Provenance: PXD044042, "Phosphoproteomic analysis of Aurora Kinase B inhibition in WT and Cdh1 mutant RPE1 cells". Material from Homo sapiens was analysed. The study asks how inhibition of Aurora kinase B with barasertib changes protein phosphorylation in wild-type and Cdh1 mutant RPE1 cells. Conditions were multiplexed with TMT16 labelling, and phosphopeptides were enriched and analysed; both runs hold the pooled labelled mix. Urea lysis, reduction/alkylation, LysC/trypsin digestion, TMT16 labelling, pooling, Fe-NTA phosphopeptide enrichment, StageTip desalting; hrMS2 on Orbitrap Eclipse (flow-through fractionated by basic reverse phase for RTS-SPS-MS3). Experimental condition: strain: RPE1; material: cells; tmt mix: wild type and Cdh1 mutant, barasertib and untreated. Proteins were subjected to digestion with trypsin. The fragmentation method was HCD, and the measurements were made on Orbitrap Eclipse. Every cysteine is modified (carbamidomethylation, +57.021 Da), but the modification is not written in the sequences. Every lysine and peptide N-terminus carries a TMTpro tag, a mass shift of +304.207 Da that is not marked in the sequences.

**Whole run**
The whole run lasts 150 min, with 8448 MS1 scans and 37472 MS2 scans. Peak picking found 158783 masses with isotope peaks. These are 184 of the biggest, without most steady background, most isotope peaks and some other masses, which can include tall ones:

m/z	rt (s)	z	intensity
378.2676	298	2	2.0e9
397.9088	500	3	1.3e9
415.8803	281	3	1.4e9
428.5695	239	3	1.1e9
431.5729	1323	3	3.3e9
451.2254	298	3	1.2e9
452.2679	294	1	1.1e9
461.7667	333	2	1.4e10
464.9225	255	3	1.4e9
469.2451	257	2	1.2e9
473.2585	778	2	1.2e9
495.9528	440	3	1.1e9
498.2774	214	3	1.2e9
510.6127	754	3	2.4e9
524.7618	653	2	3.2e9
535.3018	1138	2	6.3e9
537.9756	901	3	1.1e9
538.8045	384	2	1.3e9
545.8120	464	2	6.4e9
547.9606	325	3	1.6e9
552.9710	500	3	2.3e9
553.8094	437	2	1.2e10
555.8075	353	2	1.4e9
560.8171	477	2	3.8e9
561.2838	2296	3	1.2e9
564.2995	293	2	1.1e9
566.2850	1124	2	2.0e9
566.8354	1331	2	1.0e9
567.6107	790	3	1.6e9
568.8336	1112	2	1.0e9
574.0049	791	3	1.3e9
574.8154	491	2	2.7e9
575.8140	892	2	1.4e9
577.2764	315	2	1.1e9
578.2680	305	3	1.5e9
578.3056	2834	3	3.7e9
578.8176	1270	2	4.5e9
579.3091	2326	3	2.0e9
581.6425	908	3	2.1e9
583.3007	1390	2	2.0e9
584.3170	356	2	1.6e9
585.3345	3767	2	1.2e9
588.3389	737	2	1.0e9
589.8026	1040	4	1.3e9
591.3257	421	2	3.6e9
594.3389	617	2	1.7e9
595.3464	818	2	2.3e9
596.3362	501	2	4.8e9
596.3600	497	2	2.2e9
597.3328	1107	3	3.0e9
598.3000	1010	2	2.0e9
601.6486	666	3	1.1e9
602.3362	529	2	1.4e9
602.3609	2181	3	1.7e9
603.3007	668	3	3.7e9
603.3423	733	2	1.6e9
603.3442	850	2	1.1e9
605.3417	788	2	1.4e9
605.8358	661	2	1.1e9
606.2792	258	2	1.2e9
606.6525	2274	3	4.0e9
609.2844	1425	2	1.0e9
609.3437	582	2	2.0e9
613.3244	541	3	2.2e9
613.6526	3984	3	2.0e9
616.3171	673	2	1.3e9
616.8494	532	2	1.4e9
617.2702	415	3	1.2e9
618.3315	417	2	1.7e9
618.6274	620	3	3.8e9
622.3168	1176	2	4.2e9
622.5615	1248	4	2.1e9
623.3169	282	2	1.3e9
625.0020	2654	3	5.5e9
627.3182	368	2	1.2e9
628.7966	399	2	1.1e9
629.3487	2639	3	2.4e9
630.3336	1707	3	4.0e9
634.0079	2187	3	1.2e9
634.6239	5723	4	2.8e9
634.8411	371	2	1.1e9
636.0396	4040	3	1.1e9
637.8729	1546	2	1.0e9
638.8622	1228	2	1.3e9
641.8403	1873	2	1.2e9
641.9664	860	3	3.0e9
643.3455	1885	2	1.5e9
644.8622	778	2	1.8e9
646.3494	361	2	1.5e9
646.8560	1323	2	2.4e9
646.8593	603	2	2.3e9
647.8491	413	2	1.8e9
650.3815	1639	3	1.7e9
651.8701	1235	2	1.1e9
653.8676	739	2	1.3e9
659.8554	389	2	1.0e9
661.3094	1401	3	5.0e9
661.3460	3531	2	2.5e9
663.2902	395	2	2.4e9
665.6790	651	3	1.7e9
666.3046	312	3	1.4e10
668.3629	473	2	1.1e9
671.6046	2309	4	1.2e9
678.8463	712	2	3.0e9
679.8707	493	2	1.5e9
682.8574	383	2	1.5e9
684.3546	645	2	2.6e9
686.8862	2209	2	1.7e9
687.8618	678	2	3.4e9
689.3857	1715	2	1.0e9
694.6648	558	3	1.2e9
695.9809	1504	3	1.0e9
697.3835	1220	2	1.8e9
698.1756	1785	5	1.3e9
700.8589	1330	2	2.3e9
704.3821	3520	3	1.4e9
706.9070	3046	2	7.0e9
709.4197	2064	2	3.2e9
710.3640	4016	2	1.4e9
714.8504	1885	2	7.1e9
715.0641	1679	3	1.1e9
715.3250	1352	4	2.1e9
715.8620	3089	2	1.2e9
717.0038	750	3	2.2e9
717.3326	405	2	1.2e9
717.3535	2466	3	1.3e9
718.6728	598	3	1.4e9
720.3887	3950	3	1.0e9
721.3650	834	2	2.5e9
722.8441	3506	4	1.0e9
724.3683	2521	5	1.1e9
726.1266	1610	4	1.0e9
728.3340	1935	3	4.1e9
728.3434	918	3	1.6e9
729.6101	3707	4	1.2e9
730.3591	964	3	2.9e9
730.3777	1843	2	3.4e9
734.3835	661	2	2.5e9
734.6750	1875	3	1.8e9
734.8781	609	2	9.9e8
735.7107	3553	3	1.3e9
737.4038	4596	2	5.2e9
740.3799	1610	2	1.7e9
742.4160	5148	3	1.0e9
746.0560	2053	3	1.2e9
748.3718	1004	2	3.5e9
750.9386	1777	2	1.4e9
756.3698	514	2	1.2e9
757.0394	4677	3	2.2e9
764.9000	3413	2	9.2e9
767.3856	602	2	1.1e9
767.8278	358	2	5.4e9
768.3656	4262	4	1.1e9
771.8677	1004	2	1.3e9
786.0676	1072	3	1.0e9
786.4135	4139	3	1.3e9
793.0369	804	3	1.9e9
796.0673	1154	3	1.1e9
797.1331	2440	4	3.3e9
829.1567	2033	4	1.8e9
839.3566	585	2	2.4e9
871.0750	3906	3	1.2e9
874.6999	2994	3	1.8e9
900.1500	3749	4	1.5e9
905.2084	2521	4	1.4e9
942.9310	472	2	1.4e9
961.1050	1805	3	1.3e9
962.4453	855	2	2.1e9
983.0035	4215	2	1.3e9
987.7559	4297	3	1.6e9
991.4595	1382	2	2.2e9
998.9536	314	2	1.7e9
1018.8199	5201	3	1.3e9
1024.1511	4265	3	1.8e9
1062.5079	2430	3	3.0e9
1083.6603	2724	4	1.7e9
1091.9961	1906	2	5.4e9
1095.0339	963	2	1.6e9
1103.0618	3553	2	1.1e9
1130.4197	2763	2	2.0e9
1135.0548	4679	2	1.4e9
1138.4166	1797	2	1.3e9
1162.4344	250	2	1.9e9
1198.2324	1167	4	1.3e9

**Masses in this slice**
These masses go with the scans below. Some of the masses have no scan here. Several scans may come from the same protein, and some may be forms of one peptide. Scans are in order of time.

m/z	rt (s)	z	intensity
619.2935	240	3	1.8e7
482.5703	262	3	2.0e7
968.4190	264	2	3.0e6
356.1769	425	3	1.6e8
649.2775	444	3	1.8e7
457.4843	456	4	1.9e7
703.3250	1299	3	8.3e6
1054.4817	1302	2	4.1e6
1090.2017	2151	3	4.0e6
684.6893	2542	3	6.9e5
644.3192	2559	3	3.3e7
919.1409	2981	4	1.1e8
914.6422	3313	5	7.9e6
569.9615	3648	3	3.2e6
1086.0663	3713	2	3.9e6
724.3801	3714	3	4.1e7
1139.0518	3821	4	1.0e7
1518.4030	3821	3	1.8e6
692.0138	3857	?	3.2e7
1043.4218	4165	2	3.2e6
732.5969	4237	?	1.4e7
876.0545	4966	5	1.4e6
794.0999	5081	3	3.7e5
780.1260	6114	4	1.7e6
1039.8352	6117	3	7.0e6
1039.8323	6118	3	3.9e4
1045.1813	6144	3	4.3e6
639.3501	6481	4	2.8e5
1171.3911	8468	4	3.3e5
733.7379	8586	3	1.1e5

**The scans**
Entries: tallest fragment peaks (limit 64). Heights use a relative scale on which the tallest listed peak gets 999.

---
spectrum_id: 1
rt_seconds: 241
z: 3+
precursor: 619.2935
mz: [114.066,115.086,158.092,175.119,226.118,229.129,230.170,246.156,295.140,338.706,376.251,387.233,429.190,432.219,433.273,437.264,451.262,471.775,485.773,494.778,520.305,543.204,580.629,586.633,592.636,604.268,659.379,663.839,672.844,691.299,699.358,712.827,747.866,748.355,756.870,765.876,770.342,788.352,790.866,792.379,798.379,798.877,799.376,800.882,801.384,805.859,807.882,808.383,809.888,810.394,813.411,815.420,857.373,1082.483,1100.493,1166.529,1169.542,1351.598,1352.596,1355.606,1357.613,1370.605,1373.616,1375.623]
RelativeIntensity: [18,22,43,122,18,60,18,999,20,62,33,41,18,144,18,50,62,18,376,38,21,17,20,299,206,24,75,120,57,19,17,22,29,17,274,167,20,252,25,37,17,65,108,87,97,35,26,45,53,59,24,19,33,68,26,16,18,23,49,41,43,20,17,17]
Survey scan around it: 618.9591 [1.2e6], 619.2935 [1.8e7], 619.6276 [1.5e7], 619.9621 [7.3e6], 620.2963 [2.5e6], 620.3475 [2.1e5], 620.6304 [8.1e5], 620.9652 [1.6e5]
Possible peptides:
1. AGSRPQS(ph)PSGDADAR [0.99]
Protein: Kelch repeat and BTB domain-containing protein 11 (KBTBD11, O94819)
Peak annotations:
* 175.119 = y(1)
* 246.156 = y(2)
* 432.219 = y(4)
* 604.268 = y(6)
* 691.299 = y(7)
* 788.352 = y(8)
* 376.251 = b(1)
* 433.273 = b(2)
* 520.305 = b(3)
* 338.706 = b(4)^2+
* 387.233 = b(5)^2+
* 451.262 = b(6)^2+
* 712.827 = b(11)^2+
* 805.859 = b(13)^2+
* 158.092 = y(1)-NH3
* 229.129 = y(2)-NH3
* 770.342 = y(8)-H2O
* 857.373 = y(9)-H3PO4
* 429.190 = y(9)-H3PO4^2+
* 1082.483 = y(11)-H3PO4
* 659.379 = b(4)-NH3
* 485.773 = b(7)-H3PO4^2+
* 663.839 = b(11)-H3PO4^2+
* 699.358 = b(12)-H3PO4^2+
* 756.870 = b(13)-H3PO4^2+
* 586.633 = p-H3PO4^3+
* 226.118 = PQ internal
* 543.204 = PSGDAD internal

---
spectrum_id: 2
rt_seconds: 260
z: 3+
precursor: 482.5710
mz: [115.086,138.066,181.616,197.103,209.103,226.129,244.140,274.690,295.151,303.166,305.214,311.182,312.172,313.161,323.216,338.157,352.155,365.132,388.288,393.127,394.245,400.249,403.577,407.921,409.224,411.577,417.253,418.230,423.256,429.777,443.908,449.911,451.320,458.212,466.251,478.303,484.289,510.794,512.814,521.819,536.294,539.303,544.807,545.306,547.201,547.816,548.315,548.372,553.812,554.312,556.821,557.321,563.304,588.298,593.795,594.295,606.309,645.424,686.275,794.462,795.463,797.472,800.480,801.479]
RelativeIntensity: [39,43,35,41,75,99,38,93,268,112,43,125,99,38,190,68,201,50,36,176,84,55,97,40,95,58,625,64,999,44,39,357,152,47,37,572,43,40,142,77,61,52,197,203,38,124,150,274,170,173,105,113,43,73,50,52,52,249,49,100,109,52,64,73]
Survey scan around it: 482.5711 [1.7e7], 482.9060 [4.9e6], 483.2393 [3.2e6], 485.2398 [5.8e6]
Possible peptides: no confident match

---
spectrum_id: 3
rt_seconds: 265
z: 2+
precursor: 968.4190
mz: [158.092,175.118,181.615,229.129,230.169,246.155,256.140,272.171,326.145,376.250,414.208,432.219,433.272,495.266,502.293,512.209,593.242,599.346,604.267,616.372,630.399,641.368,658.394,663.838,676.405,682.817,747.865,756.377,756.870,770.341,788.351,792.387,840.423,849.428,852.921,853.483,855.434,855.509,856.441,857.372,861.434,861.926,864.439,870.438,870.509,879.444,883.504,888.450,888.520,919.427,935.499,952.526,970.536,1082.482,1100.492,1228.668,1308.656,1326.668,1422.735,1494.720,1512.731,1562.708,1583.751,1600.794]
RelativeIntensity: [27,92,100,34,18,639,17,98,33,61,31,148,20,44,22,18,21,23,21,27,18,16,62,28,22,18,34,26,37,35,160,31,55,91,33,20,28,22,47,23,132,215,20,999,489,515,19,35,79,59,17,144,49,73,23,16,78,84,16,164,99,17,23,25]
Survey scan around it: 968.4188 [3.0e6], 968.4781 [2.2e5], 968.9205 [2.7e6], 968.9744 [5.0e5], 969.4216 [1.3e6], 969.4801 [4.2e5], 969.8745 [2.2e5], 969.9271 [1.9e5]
Against scan 1, this peptide measures about 79.96 Da heavier. Recurring here: scan 1's b(1), b(2), y(1), y(2), y(4), y(6) and y(8).
Possible peptides:
1. AGS(ph)RPQS(ph)PSGDADAR [0.80]
2. AGS(ph)RPQSPS(ph)GDADAR [0.20]
The fragments leave the site open.
Protein: Kelch repeat and BTB domain-containing protein 11 (KBTBD11, O94819)
Peak annotations for the first candidate:
* 175.118 = y(1)
* 246.155 = y(2)
* 432.219 = y(4)
* 604.267 = y(6)
* 788.351 = y(8)
* 376.250 = b(1)
* 433.272 = b(2)
* 756.377 = b(4)
* 158.092 = y(1)-NH3
* 229.129 = y(2)-NH3
* 414.208 = y(4)-H2O
* 770.341 = y(8)-H2O
* 857.372 = y(9)-H3PO4
* 1082.482 = y(11)-H3PO4
* 502.293 = b(3)-H3PO4
* 658.394 = b(4)-H3PO4
* 883.504 = b(6)-H3PO4
* 919.427 = p-H3PO4^2+

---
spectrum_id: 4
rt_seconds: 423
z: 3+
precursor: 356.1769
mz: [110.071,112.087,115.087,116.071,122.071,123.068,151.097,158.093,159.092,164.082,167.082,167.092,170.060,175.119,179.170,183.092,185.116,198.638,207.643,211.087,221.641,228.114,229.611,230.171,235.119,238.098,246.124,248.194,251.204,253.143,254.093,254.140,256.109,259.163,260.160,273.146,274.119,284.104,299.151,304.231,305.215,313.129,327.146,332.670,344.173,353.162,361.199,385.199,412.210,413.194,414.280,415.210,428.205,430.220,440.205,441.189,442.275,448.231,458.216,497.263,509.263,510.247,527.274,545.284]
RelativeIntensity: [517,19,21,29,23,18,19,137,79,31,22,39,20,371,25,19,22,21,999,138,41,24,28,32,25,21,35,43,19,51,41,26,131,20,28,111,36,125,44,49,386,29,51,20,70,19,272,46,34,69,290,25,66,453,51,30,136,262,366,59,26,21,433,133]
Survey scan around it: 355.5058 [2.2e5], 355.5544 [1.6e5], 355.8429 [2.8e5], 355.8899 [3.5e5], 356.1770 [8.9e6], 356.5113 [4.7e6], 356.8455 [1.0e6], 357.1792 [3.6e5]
Possible peptides: unassigned

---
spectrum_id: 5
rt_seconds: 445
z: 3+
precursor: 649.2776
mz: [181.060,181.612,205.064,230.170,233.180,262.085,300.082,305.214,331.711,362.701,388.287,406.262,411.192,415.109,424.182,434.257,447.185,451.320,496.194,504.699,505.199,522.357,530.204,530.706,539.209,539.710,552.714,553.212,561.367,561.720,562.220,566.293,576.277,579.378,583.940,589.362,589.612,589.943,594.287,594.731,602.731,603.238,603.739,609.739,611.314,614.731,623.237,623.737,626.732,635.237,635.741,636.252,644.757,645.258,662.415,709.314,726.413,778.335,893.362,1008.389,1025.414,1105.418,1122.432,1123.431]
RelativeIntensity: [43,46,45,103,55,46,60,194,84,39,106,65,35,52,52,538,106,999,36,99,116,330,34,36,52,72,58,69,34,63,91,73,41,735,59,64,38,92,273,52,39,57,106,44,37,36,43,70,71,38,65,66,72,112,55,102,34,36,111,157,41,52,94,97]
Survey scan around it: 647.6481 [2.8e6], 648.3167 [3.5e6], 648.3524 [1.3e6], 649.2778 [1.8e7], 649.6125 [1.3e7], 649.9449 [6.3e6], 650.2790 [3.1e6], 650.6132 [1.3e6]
Possible peptides:
1. ECDS(ph)DDNM(ox)GAK [0.99]
Protein: E3 SUMO-protein ligase ZNF451 (ZNF451, Q9Y4E5)
Peak annotations:
* 451.320 = y(1)
* 522.357 = y(2)
* 579.378 = y(3)
* 726.413 = y(4)
* 434.257 = b(1)
* 594.287 = b(2)
* 709.314 = b(3)
* 561.367 = y(3)-H2O
* 662.415 = y(4)-CH4SO
* 576.277 = b(2)-H2O
* 778.335 = b(4)-H3PO4
* 893.362 = b(5)-H3PO4
* 1008.389 = b(6)-H3PO4
* 1122.432 = b(7)-H3PO4
* 406.262 = a(1)
* 566.293 = a(2)
* 205.064 = M(ox)G internal
* 262.085 = NM(ox) internal
* 305.214 = whole tag
* 1123.431 = b(7)-H3PO4 iso1

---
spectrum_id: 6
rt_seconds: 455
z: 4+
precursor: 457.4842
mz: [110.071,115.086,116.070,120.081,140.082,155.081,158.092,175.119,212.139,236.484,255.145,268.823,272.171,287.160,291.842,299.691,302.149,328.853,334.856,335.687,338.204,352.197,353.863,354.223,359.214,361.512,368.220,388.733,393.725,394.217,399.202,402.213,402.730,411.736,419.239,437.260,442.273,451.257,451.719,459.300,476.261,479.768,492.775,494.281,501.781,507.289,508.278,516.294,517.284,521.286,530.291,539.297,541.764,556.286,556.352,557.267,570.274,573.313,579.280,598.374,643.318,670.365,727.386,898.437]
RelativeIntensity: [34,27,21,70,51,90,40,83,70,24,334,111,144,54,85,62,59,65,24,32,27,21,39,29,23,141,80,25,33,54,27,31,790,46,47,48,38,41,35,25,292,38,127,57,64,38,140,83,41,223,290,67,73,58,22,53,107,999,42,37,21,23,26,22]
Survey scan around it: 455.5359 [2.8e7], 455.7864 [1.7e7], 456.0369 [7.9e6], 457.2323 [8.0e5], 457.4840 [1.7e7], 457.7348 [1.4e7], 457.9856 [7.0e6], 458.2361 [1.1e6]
Possible peptides:
1. HRHS(ph)PTGPPGFPR [0.99]
Protein: RNA-binding protein 10 (RBM10, P98175)
Peak annotations:
* 175.119 = y(1)
* 272.171 = y(2)
* 419.239 = y(3)
* 476.261 = y(4)
* 573.313 = y(5)
* 287.160 = y(5)^2+
* 670.365 = y(6)
* 335.687 = y(6)^2+
* 727.386 = y(7)
* 442.273 = b(1)
* 598.374 = b(2)
* 299.691 = b(2)^2+
* 368.220 = b(3)^2+
* 451.719 = b(4)^2+
* 579.280 = b(7)^2+
* 158.092 = y(1)-NH3
* 255.145 = y(2)-NH3
* 402.213 = y(3)-NH3
* 556.286 = y(5)-NH3
* 359.214 = b(3)-H2O^2+
* 402.730 = b(4)-H3PO4^2+
* 451.257 = b(5)-H3PO4^2+
* 501.781 = b(6)-H3PO4^2+
* 541.764 = b(6)-H2O^2+
* 530.291 = b(7)-H3PO4^2+
* 570.274 = b(7)-H2O^2+
* 155.081 = GP internal
* 302.149 = PGF internal
* 399.202 = PPGF internal
* 110.071 = imm(H)
* 120.081 = imm(F)

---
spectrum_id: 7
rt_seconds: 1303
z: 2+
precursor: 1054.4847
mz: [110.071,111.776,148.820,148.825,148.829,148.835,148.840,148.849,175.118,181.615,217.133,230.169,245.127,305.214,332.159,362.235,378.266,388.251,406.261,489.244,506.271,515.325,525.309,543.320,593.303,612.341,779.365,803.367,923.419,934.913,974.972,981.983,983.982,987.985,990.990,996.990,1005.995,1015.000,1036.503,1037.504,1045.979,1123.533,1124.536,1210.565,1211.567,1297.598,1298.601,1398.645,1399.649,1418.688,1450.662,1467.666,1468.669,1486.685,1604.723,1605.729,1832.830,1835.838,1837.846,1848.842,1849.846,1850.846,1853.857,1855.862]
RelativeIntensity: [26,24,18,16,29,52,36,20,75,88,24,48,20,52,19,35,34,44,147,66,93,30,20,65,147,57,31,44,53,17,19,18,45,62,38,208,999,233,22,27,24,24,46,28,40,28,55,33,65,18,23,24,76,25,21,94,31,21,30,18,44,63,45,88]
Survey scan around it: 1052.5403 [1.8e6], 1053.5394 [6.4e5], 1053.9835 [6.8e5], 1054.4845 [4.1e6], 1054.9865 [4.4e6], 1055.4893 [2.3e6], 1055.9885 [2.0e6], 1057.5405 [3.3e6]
Possible peptides:
1. THS(ph)TSSSLGSGESPFSR [0.98]
Protein: Protein NDRG3 (NDRG3, Q9UGV2)
Peak annotations:
* 175.118 = y(1)
* 506.271 = y(4)
* 593.303 = y(5)
* 779.365 = y(7)
* 923.419 = y(9)
* 1036.503 = y(10)
* 1123.533 = y(11)
* 1210.565 = y(12)
* 1297.598 = y(13)
* 1398.645 = y(14)
* 406.261 = b(1)
* 543.320 = b(2)
* 245.127 = y(2)-NH3
* 489.244 = y(4)-NH3
* 1467.666 = y(15)-H3PO4
* 1604.723 = y(16)-H3PO4
* 525.309 = b(2)-H2O
* 612.341 = b(3)-H3PO4
* 378.266 = a(1)
* 515.325 = a(2)
* 332.159 = SPF internal
* 110.071 = imm(H)
* 305.214 = whole tag
* 1037.504 = y(10) iso1
* 1211.567 = y(12) iso1

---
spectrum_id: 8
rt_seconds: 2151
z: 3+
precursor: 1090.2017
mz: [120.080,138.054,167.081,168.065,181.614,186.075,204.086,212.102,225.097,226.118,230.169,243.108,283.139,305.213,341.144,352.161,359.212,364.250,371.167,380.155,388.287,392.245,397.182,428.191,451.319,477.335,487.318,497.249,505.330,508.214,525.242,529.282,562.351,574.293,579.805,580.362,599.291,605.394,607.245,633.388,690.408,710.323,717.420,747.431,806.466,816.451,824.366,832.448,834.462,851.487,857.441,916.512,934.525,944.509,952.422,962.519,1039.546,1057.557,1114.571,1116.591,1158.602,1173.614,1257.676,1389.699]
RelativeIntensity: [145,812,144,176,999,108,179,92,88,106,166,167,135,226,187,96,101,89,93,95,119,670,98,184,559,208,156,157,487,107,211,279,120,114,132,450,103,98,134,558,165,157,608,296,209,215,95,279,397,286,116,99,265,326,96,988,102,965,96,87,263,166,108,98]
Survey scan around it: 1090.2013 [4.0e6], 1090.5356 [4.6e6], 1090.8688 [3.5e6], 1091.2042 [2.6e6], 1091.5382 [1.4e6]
Possible peptides:
1. SIQGGSQPGGFS(ph)PGQNQVTPQDHEK [0.99]
Protein: Cleavage stimulation factor subunit 2 (CSTF2, P33240)
Peak annotations:
* 451.319 = y(1)
* 580.362 = y(2)
* 717.420 = y(3)
* 359.212 = y(3)^2+
* 832.448 = y(4)
* 1057.557 = y(6)
* 529.282 = y(6)^2+
* 1158.602 = y(7)
* 579.805 = y(7)^2+
* 1257.676 = y(8)
* 392.245 = b(1)
* 505.330 = b(2)
* 633.388 = b(3)
* 690.408 = b(4)
* 747.431 = b(5)
* 834.462 = b(6)
* 962.519 = b(7)
* 1116.591 = b(9)
* 1173.614 = b(10)
* 562.351 = y(2)-H2O
* 1039.546 = y(6)-H2O
* 487.318 = b(2)-H2O
* 816.451 = b(6)-H2O
* 944.509 = b(7)-H2O
* 1389.699 = b(12)-H3PO4
* 364.250 = a(1)
* 477.335 = a(2)
* 605.394 = a(3)
* 806.466 = a(6)
* 934.525 = a(7)
* 212.102 = PGG internal
* 226.118 = QP internal
* 243.108 = QN internal
* 283.139 = QPG internal
* 341.144 = PQD internal
* 371.167 = QNQ internal
* 397.182 = PGQN internal
* 525.242 = PGQNQ internal
* 607.245 = PQDHE internal
* 120.080 = imm(F)
* 305.213 = whole tag

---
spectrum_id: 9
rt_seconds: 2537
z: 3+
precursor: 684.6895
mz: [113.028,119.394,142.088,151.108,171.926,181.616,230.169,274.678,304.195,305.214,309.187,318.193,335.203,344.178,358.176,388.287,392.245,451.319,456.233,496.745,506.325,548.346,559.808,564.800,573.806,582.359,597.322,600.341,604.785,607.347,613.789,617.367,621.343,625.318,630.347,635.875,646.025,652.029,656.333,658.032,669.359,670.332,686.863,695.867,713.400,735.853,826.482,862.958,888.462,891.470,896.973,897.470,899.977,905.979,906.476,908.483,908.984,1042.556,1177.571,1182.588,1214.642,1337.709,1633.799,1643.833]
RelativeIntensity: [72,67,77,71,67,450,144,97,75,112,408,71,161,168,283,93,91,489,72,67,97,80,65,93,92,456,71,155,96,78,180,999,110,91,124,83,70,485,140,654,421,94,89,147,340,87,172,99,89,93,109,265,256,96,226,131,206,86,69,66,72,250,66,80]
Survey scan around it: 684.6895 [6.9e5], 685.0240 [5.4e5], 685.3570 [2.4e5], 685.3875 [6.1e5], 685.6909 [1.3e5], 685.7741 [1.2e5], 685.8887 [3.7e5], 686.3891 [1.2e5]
Possible peptides:
1. SRS(ph)PPTSELMMK [0.99]
Protein: Centrosomal P4.1-associated protein (CPAP, Q9HC77)
Peak annotations:
* 451.319 = y(1)
* 582.359 = y(2)
* 713.400 = y(3)
* 826.482 = y(4)
* 1042.556 = y(6)
* 1337.709 = y(9)
* 669.359 = y(9)^2+
* 392.245 = b(1)
* 548.346 = b(2)
* 274.678 = b(2)^2+
* 358.176 = b(3)^2+
* 613.789 = b(8)^2+
* 670.332 = b(9)^2+
* 735.853 = b(10)^2+
* 617.367 = b(3)-H3PO4
* 309.187 = b(3)-H3PO4^2+
* 496.745 = b(6)-H2O^2+
* 564.800 = b(8)-H3PO4^2+
* 604.785 = b(8)-H2O^2+
* 621.343 = b(9)-H3PO4^2+
* 686.863 = b(10)-H3PO4^2+
* 652.029 = p-H3PO4^3+
* 625.318 = PPTSEL internal
* 305.214 = whole tag

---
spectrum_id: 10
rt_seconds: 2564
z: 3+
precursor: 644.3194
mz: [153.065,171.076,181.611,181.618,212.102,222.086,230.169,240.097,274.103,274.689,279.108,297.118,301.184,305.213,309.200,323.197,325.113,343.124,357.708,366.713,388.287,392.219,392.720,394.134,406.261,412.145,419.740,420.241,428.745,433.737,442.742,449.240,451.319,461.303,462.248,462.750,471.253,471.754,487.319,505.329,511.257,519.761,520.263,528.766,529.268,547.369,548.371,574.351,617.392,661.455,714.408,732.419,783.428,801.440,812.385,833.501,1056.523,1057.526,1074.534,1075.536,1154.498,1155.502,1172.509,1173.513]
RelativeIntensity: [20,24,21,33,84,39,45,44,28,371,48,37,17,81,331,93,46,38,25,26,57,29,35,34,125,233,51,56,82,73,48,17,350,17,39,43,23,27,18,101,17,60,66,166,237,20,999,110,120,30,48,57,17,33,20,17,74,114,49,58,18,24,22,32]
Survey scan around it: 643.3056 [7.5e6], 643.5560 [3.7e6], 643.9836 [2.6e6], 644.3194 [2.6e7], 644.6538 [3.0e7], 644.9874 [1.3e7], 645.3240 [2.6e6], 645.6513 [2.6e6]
Possible peptides:
1. TVS(ph)ASS(ph)TGDLPK [0.50]
2. TVS(ph)ASST(ph)GDLPK [0.45]
The fragments leave the site open.
Protein: SRSF protein kinase 2 (SRPK2, P78362)
Peak annotations for the first candidate:
* 451.319 = y(1)
* 548.371 = y(2)
* 274.689 = y(2)^2+
* 661.455 = y(3)
* 833.501 = y(5)
* 406.261 = b(1)
* 505.329 = b(2)
* 487.319 = b(2)-H2O
* 574.351 = b(3)-H3PO4
* 732.419 = b(5)-H3PO4
* 812.385 = b(5)-H2O
* 1172.509 = b(9)-H3PO4
* 274.103 = TGD internal
* 305.213 = whole tag

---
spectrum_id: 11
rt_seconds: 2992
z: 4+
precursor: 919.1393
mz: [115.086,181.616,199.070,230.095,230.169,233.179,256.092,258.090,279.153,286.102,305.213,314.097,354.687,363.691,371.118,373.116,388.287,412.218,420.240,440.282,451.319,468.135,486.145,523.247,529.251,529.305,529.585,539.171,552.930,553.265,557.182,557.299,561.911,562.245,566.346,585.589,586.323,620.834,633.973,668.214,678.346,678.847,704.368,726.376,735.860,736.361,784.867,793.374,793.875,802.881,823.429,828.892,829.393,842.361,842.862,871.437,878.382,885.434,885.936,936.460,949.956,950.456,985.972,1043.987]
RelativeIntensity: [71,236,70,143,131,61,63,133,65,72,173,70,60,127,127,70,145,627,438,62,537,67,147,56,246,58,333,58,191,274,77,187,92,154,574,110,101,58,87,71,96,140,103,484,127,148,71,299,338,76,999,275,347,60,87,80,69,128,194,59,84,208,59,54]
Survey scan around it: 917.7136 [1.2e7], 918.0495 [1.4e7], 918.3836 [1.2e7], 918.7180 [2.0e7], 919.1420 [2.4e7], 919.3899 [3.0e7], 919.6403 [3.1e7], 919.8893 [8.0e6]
Possible peptides: unassigned

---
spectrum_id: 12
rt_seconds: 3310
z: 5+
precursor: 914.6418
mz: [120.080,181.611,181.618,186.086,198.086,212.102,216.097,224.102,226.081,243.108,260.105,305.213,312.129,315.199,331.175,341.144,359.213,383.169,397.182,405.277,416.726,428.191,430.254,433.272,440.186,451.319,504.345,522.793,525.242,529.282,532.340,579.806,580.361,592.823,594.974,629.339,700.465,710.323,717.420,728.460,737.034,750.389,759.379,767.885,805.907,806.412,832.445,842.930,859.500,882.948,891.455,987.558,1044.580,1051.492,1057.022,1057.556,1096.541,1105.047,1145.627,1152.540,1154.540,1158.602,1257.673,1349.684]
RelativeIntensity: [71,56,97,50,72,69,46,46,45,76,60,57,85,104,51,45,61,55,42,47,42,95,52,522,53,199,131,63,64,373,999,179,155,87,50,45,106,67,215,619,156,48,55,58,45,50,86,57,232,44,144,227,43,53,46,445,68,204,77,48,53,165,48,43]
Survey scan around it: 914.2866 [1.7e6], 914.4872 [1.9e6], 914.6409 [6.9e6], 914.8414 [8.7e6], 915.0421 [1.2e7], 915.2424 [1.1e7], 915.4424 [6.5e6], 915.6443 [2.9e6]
Relative to scan 8, this peptide measures about 1300.59 Da heavier. Recurring here: that scan's y(3), y(3)^2+, y(4), y(6), y(6)^2+, y(7), y(7)^2+ and y(8).
Possible peptides:
1. QVPVMQGTGM(ox)QGASIQGGSQPGGFS(ph)PGQNQVTPQDHEK [0.90]
Protein: Cleavage stimulation factor subunit 2 (CSTF2, P33240)
Peak annotations:
* 451.319 = y(1)
* 580.361 = y(2)
* 717.420 = y(3)
* 359.213 = y(3)^2+
* 832.445 = y(4)
* 416.726 = y(4)^2+
* 1057.556 = y(6)
* 529.282 = y(6)^2+
* 1158.602 = y(7)
* 579.806 = y(7)^2+
* 1257.673 = y(8)
* 629.339 = y(8)^2+
* 750.389 = y(10)^2+
* 842.930 = y(12)^2+
* 891.455 = y(13)^2+
* 433.272 = b(1)
* 532.340 = b(2)
* 728.460 = b(4)
* 859.500 = b(5)
* 987.558 = b(6)
* 1044.580 = b(7)
* 1145.627 = b(8)
* 1349.684 = b(10)
* 805.907 = y(11)-NH3^2+
* 882.948 = y(13)-NH3^2+
* 1105.047 = y(18)-H3PO4^2+
* 405.277 = a(1)
* 504.345 = a(2)
* 700.465 = a(4)
* 186.086 = QG internal
* 198.086 = SQ-H2O internal
* 212.102 = PGG internal
* 216.097 = SQ internal
* 243.108 = QN internal
* 260.105 = MQ internal
* 341.144 = PQD internal
* 397.182 = PGQN internal
* 428.191 = GQNQ internal
* 525.242 = PGQNQ internal
* 120.080 = imm(F)
* 305.213 = whole tag
* 806.412 = y(11)-NH3^2+ iso1

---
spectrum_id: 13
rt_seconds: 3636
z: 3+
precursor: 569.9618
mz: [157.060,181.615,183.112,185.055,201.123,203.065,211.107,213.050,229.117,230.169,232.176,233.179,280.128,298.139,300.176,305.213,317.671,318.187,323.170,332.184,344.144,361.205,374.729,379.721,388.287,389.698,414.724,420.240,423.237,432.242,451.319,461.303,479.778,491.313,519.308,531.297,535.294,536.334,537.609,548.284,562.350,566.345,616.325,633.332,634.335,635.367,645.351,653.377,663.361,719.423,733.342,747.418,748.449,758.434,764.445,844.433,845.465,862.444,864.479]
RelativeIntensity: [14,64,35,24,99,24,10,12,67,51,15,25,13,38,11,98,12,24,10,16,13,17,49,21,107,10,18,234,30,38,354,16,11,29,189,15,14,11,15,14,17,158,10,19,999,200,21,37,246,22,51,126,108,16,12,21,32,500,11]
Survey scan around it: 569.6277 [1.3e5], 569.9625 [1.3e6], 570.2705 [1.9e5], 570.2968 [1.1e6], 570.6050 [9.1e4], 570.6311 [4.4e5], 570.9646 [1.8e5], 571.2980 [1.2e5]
Possible peptides:
1. DVDLDLS(ph)DK [0.99]
Protein: Centrosomal P4.1-associated protein (CPAP, Q9HC77)
Peak annotations:
* 451.319 = y(1)
* 566.345 = y(2)
* 733.342 = y(3)
* 420.240 = b(1)
* 519.308 = b(2)
* 634.335 = b(3)
* 747.418 = b(4)
* 862.444 = b(5)
* 635.367 = y(3)-H3PO4
* 318.187 = y(3)-H3PO4^2+
* 748.449 = y(4)-H3PO4
* 374.729 = y(4)-H3PO4^2+
* 432.242 = y(5)-H3PO4^2+
* 616.325 = b(3)-H2O
* 844.433 = b(5)-H2O
* 491.313 = a(2)
* 719.423 = a(4)
* 201.123 = DL-CO internal
* 229.117 = DL internal
* 344.144 = DLD internal
* 305.213 = whole tag

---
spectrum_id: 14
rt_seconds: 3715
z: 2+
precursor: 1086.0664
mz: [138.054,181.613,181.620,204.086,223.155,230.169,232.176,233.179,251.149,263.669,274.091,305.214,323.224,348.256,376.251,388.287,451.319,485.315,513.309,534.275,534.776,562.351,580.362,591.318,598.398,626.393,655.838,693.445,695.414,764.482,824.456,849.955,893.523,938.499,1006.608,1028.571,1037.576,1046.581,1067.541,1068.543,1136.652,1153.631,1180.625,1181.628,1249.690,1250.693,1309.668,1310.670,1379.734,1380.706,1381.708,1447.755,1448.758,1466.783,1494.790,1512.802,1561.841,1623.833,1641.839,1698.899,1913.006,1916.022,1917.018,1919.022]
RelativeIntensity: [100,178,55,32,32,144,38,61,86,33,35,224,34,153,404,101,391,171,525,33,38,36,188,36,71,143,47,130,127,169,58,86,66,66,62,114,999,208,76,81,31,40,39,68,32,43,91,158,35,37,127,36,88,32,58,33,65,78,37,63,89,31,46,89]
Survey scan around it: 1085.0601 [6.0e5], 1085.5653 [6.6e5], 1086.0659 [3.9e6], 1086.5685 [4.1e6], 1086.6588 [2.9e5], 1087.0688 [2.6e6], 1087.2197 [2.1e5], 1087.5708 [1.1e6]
Possible peptides:
1. AHLS(ph)ENELEALEK [0.99]
Protein: RNA-binding protein 10 (RBM10, P98175)
Peak annotations:
* 451.319 = y(1)
* 580.362 = y(2)
* 693.445 = y(3)
* 764.482 = y(4)
* 893.523 = y(5)
* 1006.608 = y(6)
* 1249.690 = y(8)
* 376.251 = b(1)
* 513.309 = b(2)
* 626.393 = b(3)
* 562.351 = y(2)-H2O
* 1447.755 = y(10)-H3PO4
* 695.414 = b(4)-H3PO4
* 824.456 = b(5)-H3PO4
* 938.499 = b(6)-H3PO4
* 1067.541 = b(7)-H3PO4
* 534.275 = b(7)-H3PO4^2+
* 1180.625 = b(8)-H3PO4
* 1309.668 = b(9)-H3PO4
* 1380.706 = b(10)-H3PO4
* 348.256 = a(1)
* 485.315 = a(2)
* 598.398 = a(3)
* 223.155 = HL-CO internal
* 251.149 = HL internal
* 305.214 = whole tag
* 534.776 = b(7)-H3PO4^2+ iso1
* 1068.543 = b(7)-H3PO4 iso1
* 1250.693 = y(8) iso1

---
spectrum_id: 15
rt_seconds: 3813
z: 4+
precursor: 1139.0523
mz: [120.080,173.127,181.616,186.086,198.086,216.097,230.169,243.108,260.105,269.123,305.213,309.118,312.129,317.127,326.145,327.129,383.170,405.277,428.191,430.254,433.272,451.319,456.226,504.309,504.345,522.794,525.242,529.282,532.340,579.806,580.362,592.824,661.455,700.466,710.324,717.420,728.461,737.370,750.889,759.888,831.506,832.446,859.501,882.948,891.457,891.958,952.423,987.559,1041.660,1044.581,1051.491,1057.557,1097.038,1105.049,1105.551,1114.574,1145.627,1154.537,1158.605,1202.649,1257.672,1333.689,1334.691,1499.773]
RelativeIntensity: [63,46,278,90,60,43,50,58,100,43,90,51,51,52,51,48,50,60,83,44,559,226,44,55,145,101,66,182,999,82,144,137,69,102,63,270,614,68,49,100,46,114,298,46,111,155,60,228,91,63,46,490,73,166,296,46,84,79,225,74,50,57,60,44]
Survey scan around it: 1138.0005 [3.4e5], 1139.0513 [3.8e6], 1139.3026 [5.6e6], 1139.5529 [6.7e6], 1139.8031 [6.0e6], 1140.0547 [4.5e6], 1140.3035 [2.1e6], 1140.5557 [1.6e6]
Relative to scan 12, this peptide measures about 15.99 Da lighter. The peaks in common include scan 12's y(3), y(4), y(6), y(6)^2+, y(7), y(7)^2+, y(8) and y(13)^2+. Moved by the same mass: scan 12's b(10) to 1333.689.
Possible peptides:
1. QVPVMQGTGMQGASIQGGSQPGGFS(ph)PGQNQVTPQDHEK [0.90]
Protein: Cleavage stimulation factor subunit 2 (CSTF2, P33240)
Peak annotations:
* 451.319 = y(1)
* 580.362 = y(2)
* 717.420 = y(3)
* 832.446 = y(4)
* 1057.557 = y(6)
* 529.282 = y(6)^2+
* 1158.605 = y(7)
* 579.806 = y(7)^2+
* 1257.672 = y(8)
* 1499.773 = y(10)
* 891.457 = y(13)^2+
* 433.272 = b(1)
* 532.340 = b(2)
* 728.461 = b(4)
* 859.501 = b(5)
* 987.559 = b(6)
* 1044.581 = b(7)
* 1145.627 = b(8)
* 1202.649 = b(9)
* 1333.689 = b(10)
* 882.948 = y(13)-NH3^2+
* 1105.049 = y(18)-H3PO4^2+
* 405.277 = a(1)
* 504.345 = a(2)
* 700.466 = a(4)
* 831.506 = a(5)
* 186.086 = QG internal
* 198.086 = SQ-H2O internal
* 216.097 = SQ internal
* 243.108 = QN internal
* 260.105 = MQ internal
* 317.127 = MQG internal
* 428.191 = GQNQ internal
* 456.226 = PVMQ internal
* 525.242 = PGQNQ internal
* 120.080 = imm(F)
* 305.213 = whole tag
* 891.958 = y(13)^2+ iso1
* 1105.551 = y(18)-H3PO4^2+ iso1
* 1334.691 = b(10) iso1

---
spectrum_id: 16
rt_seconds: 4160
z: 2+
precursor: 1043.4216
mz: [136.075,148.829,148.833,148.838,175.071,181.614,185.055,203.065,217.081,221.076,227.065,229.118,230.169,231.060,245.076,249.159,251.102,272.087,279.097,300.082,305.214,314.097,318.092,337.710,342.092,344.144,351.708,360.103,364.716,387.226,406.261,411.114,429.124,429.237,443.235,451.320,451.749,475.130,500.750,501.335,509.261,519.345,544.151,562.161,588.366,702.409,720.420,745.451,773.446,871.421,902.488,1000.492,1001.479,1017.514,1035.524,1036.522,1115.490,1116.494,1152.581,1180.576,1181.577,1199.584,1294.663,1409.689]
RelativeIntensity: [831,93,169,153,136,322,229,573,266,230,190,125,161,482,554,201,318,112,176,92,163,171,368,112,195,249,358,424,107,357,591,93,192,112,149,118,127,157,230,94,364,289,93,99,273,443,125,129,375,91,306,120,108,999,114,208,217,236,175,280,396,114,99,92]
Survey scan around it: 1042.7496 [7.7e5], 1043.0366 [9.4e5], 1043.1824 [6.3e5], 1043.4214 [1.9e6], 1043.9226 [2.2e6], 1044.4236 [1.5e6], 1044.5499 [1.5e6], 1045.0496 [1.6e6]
Possible peptides:
1. TLS(ph)NAEDYLDDEDSD [0.99]
Protein: Osteoclast-stimulating factor 1 (OSTF1, Q92882)
Peak annotations:
* 221.076 = y(2)
* 406.261 = b(1)
* 519.345 = b(2)
* 871.421 = b(5)
* 1115.490 = b(7)
* 203.065 = y(2)-H2O
* 318.092 = y(3)-H2O
* 562.161 = y(5)-H2O
* 501.335 = b(2)-H2O
* 588.366 = b(3)-H3PO4
* 702.409 = b(4)-H3PO4
* 773.446 = b(5)-H3PO4
* 902.488 = b(6)-H3PO4
* 1017.514 = b(7)-H3PO4
* 1180.576 = b(8)-H3PO4
* 342.092 = DDE-H2O internal
* 344.144 = LDD internal
* 360.103 = DDE internal
* 475.130 = DDED internal
* 136.075 = imm(Y)
* 305.214 = whole tag
* 1116.494 = b(7) iso1
* 1181.577 = b(8)-H3PO4 iso1

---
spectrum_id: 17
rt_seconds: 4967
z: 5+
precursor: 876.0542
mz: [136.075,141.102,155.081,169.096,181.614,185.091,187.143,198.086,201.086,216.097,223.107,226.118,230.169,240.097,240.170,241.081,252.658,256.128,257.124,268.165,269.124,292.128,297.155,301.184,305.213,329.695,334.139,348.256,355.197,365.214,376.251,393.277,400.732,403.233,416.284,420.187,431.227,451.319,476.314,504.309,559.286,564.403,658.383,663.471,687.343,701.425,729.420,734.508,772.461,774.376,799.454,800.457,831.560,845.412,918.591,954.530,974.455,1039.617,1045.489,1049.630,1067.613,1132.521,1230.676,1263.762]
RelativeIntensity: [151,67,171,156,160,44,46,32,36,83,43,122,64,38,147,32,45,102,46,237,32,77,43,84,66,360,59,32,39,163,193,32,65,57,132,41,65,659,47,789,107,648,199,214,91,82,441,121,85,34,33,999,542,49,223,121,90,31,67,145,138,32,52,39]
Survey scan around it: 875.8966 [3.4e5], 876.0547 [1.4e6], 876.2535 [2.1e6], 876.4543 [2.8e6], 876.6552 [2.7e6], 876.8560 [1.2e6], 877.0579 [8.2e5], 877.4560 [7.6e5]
Possible peptides:
1. AQPGAAPGIYQQSAEASSSQGTAANSQSYTIMSPAVLK [0.90]
Protein: RNA-binding protein 10 (RBM10, P98175)
Peak annotations:
* 451.319 = y(1)
* 564.403 = y(2)
* 663.471 = y(3)
* 734.508 = y(4)
* 831.560 = y(5)
* 416.284 = y(5)^2+
* 918.591 = y(6)
* 1049.630 = y(7)
* 1263.762 = y(9)
* 376.251 = b(1)
* 504.309 = b(2)
* 658.383 = b(4)
* 729.420 = b(5)
* 800.457 = b(6)
* 954.530 = b(8)
* 1067.613 = b(9)
* 1230.676 = b(10)
* 348.256 = a(1)
* 476.314 = a(2)
* 701.425 = a(5)
* 772.461 = a(6)
* 1039.617 = a(9)
* 141.102 = AP-CO internal
* 155.081 = PG internal
* 169.096 = AP internal
* 185.091 = SP internal
* 198.086 = QS-H2O internal
* 201.086 = AE internal
* 216.097 = QS internal
* 226.118 = QP internal
* 256.128 = SPA internal
* 257.124 = QQ internal
* 268.165 = PGI internal
* 292.128 = YQ internal
* 297.155 = PGAA internal
* 355.197 = SPAV internal
* 420.187 = YQQ internal
* 431.227 = PGIY internal
* 559.286 = PGIYQ internal
* 687.343 = PGIYQQ internal
* 136.075 = imm(Y)
* 305.213 = whole tag

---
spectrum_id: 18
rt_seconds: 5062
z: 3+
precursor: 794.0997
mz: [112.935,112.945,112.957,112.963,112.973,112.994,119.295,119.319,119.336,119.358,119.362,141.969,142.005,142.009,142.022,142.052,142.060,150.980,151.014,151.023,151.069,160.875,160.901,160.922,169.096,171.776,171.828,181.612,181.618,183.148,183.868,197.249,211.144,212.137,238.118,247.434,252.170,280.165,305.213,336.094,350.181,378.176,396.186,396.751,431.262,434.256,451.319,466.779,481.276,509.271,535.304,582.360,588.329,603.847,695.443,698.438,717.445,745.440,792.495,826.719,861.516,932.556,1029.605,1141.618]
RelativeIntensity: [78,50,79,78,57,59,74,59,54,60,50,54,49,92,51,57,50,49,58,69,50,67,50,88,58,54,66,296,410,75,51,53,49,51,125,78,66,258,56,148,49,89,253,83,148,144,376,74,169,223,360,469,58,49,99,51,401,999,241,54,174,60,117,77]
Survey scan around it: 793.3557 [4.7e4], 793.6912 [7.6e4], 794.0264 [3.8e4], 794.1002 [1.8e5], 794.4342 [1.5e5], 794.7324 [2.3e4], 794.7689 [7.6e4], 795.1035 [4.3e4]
Possible peptides:
1. ETPLPPSNLPAS(ph)PLMK [0.99]
Protein: E3 ubiquitin-protein ligase TRIM13 (TRIM13, O60858)
Peak annotations:
* 451.319 = y(1)
* 582.360 = y(2)
* 695.443 = y(3)
* 792.495 = y(4)
* 396.751 = y(4)^2+
* 434.256 = b(1)
* 535.304 = b(2)
* 745.440 = b(4)
* 861.516 = y(5)-H3PO4
* 431.262 = y(5)-H3PO4^2+
* 932.556 = y(6)-H3PO4
* 466.779 = y(6)-H3PO4^2+
* 1029.605 = y(7)-H3PO4
* 717.445 = a(4)
* 169.096 = PA internal
* 183.148 = PL-CO internal
* 211.144 = PL internal
* 336.094 = PAS(ph) internal
* 396.186 = PPSN internal
* 509.271 = PPSNL internal
* 305.213 = whole tag

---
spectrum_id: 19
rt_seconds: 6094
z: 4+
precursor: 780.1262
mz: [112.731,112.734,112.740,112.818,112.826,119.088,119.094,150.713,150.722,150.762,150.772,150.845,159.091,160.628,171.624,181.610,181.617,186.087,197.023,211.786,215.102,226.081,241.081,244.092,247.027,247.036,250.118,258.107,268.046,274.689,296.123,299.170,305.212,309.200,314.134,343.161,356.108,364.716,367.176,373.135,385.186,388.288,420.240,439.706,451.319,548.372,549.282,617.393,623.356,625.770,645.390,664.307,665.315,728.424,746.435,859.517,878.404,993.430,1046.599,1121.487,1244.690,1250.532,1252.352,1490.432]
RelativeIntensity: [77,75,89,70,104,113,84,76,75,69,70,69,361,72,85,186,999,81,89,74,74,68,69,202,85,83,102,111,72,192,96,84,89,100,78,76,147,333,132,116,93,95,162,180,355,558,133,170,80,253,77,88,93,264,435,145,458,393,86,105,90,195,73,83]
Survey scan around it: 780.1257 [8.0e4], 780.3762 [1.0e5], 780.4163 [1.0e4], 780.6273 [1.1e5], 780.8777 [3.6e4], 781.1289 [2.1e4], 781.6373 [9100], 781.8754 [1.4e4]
Possible peptides:
1. DEDDVDQELANIDPTWIES(ph)PK [0.99]
Protein: SRSF protein kinase 2 (SRPK2, P78362)
Peak annotations:
* 451.319 = y(1)
* 548.372 = y(2)
* 274.689 = y(2)^2+
* 420.240 = b(1)
* 549.282 = b(2)
* 664.307 = b(3)
* 878.404 = b(5)
* 993.430 = b(6)
* 1121.487 = b(7)
* 1250.532 = b(8)
* 617.393 = y(3)-H3PO4
* 309.200 = y(3)-H3PO4^2+
* 746.435 = y(4)-H3PO4
* 859.517 = y(5)-H3PO4
* 296.123 = DPT-H2O internal
* 299.170 = LAN internal
* 314.134 = DPT internal
* 343.161 = VDQ internal
* 367.176 = PTW-H2O internal
* 373.135 = DQE internal
* 385.186 = PTW internal
* 159.091 = imm(W)
* 305.212 = whole tag

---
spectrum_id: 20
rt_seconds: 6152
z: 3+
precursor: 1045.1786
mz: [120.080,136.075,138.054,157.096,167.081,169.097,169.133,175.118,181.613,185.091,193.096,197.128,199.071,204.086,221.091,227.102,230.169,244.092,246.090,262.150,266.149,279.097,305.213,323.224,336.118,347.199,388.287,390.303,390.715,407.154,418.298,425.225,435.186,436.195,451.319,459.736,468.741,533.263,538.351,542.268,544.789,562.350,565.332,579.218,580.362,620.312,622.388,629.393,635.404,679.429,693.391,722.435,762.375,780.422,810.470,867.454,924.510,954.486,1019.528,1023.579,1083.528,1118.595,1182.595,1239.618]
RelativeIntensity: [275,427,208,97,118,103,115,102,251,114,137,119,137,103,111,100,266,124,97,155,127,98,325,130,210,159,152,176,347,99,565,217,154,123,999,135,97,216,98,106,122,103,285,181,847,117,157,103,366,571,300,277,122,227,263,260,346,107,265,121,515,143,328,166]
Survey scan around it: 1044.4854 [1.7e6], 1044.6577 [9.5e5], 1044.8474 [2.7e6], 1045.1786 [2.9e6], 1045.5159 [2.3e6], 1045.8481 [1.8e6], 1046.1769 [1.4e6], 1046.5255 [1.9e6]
Possible peptides: none found
Part of the spectrum fits: IM(ox)QSSSEVGYDAMAGDFVNMVEK/3 at m/z 1044.85, with y(1) 451.319, b(2) 565.332, y(2) 580.362, y(3) 679.429, b(3) 693.391, b(4) 780.422, y(4) 810.470, b(5) 867.454, y(5) 924.510, b(6) 954.486, y(6) 1023.579, b(7) 1083.528, b(8) 1182.595, b(9) 1239.618

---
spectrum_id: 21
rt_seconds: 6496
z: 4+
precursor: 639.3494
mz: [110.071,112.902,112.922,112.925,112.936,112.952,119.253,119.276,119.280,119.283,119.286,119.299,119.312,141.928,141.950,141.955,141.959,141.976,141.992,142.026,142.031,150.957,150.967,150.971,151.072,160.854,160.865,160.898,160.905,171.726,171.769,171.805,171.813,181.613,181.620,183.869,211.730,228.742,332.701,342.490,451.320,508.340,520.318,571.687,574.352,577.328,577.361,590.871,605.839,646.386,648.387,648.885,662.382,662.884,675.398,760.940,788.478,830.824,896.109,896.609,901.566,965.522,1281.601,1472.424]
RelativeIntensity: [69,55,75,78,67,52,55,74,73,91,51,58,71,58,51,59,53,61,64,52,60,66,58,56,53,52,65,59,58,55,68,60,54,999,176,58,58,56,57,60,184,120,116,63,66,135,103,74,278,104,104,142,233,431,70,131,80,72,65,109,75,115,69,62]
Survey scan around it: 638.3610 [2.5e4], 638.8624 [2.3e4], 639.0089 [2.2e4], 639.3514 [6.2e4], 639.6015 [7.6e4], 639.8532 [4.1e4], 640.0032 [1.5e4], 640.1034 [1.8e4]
Possible peptides:
1. DLAALLHDGIPVVSSSS(ph)GK [0.70]
2. DLAALLHDGIPVVSSS(ph)SGK [0.15]
3. DLAALLHDGIPVVS(ph)SSSGK [0.05]
4. DLAALLHDGIPVVSS(ph)SSGK [0.05]
The fragments leave the site open.
Protein: Apoptotic protease-activating factor 1 (APAF1, O14727)
Peak annotations for the first candidate:
* 451.320 = y(1)
* 508.340 = y(2)
* 675.398 = b(4)
* 788.478 = b(5)
* 901.566 = b(6)
* 577.328 = b(8)^2+
* 605.839 = b(9)^2+
* 662.382 = b(10)^2+
* 577.361 = y(3)-H3PO4
* 332.701 = y(4)-H3PO4^2+
* 110.071 = imm(H)

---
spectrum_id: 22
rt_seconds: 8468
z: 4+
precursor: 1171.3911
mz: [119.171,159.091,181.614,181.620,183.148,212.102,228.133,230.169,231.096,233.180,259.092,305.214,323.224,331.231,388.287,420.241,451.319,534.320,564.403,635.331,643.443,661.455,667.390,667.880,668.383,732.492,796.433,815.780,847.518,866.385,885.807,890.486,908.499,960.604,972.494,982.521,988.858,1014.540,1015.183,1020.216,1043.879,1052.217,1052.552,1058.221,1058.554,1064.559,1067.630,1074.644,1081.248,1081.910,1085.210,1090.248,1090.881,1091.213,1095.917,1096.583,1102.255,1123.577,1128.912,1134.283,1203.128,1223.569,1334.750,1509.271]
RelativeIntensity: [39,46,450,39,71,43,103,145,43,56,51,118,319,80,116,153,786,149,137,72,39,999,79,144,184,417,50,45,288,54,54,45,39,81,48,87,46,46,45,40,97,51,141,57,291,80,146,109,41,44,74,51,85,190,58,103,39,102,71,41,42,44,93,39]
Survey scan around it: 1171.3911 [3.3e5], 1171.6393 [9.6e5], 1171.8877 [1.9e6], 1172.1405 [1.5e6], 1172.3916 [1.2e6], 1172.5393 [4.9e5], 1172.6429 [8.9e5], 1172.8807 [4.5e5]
Possible peptides: unassigned

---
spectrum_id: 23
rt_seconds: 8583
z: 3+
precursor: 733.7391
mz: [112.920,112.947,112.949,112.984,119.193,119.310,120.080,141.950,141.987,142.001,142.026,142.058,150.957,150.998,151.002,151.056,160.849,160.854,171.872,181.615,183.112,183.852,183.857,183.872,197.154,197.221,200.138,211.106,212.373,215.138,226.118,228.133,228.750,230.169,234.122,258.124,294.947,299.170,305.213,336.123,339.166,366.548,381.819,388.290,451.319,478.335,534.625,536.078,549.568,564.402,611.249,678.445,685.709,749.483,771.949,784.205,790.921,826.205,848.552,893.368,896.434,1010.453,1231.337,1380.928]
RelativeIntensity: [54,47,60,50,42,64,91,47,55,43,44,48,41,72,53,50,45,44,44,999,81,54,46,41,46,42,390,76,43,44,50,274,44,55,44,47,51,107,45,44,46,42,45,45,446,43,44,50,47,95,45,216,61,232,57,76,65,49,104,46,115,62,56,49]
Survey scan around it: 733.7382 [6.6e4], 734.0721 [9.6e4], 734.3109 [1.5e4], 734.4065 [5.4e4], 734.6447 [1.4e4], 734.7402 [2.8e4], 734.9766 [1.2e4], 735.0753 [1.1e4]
Possible peptides: none found

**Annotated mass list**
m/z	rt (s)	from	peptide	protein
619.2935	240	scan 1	AGSRPQS(ph)PSGDADAR	KBTBD11
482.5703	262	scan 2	unlabelled	-
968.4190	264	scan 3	AGS(ph)RPQS(ph)PSGDADAR (site uncertain)	KBTBD11
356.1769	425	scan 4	unlabelled	-
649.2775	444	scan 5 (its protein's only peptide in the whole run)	ECDS(ph)DDNM(ox)GAK	ZNF451 (rests on one peptide)
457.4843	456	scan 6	HRHS(ph)PTGPPGFPR	RBM10
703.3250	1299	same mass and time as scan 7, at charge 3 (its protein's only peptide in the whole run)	THS(ph)TSSSLGSGESPFSR	NDRG3 (rests on one peptide)
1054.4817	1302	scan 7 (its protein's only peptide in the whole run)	THS(ph)TSSSLGSGESPFSR	NDRG3 (rests on one peptide)
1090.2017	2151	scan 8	SIQGGSQPGGFS(ph)PGQNQVTPQDHEK	CSTF2
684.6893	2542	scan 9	SRS(ph)PPTSELMMK	CPAP
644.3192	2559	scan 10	TVS(ph)ASS(ph)TGDLPK (site uncertain)	SRPK2
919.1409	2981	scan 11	unlabelled	-
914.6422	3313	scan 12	QVPVMQGTGM(ox)QGASIQGGSQPGGFS(ph)PGQNQVTPQDHEK	CSTF2
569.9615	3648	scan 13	DVDLDLS(ph)DK	CPAP
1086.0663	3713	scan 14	AHLS(ph)ENELEALEK	RBM10
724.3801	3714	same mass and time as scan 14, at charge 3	AHLS(ph)ENELEALEK	RBM10
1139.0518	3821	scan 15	QVPVMQGTGMQGASIQGGSQPGGFS(ph)PGQNQVTPQDHEK	CSTF2
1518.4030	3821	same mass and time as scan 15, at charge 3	QVPVMQGTGMQGASIQGGSQPGGFS(ph)PGQNQVTPQDHEK	CSTF2
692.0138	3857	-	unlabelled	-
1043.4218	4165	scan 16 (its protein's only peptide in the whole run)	TLS(ph)NAEDYLDDEDSD	OSTF1 (rests on one peptide)
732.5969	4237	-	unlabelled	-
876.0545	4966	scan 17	AQPGAAPGIYQQSAEASSSQGTAANSQSYTIMSPAVLK	RBM10
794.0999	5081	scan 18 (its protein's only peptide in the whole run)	ETPLPPSNLPAS(ph)PLMK	TRIM13 (rests on one peptide)
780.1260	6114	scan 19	DEDDVDQELANIDPTWIES(ph)PK	SRPK2
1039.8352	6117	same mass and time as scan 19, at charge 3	DEDDVDQELANIDPTWIES(ph)PK	SRPK2
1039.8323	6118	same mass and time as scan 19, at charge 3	DEDDVDQELANIDPTWIES(ph)PK	SRPK2
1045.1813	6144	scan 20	unlabelled	-
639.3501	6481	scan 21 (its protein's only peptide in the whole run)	DLAALLHDGIPVVSSSS(ph)GK (site uncertain)	APAF1 (rests on one peptide)
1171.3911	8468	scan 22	unlabelled	-
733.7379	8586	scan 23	unlabelled	-

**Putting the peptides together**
- Scans 6, 14 and 17: 3 peptides of RNA-binding protein 10 (RBM10, P98175). These scans cover residues 86-98, 499-536 and 794-806 of its 930 residues.
- Scans 8, 12 and 15: 2 peptides of Cleavage stimulation factor subunit 2 (CSTF2, P33240). These scans cover residues 500-537 of its 577 residues.
- Scans 9 and 13: 2 peptides of Centrosomal P4.1-associated protein (CPAP, Q9HC77). These scans cover residues 753-761 and 857-868 of its 1338 residues.
- Scans 10 and 19: 2 peptides of SRSF protein kinase 2 (SRPK2, P78362). These scans cover residues 362-382 and 492-503 of its 688 residues.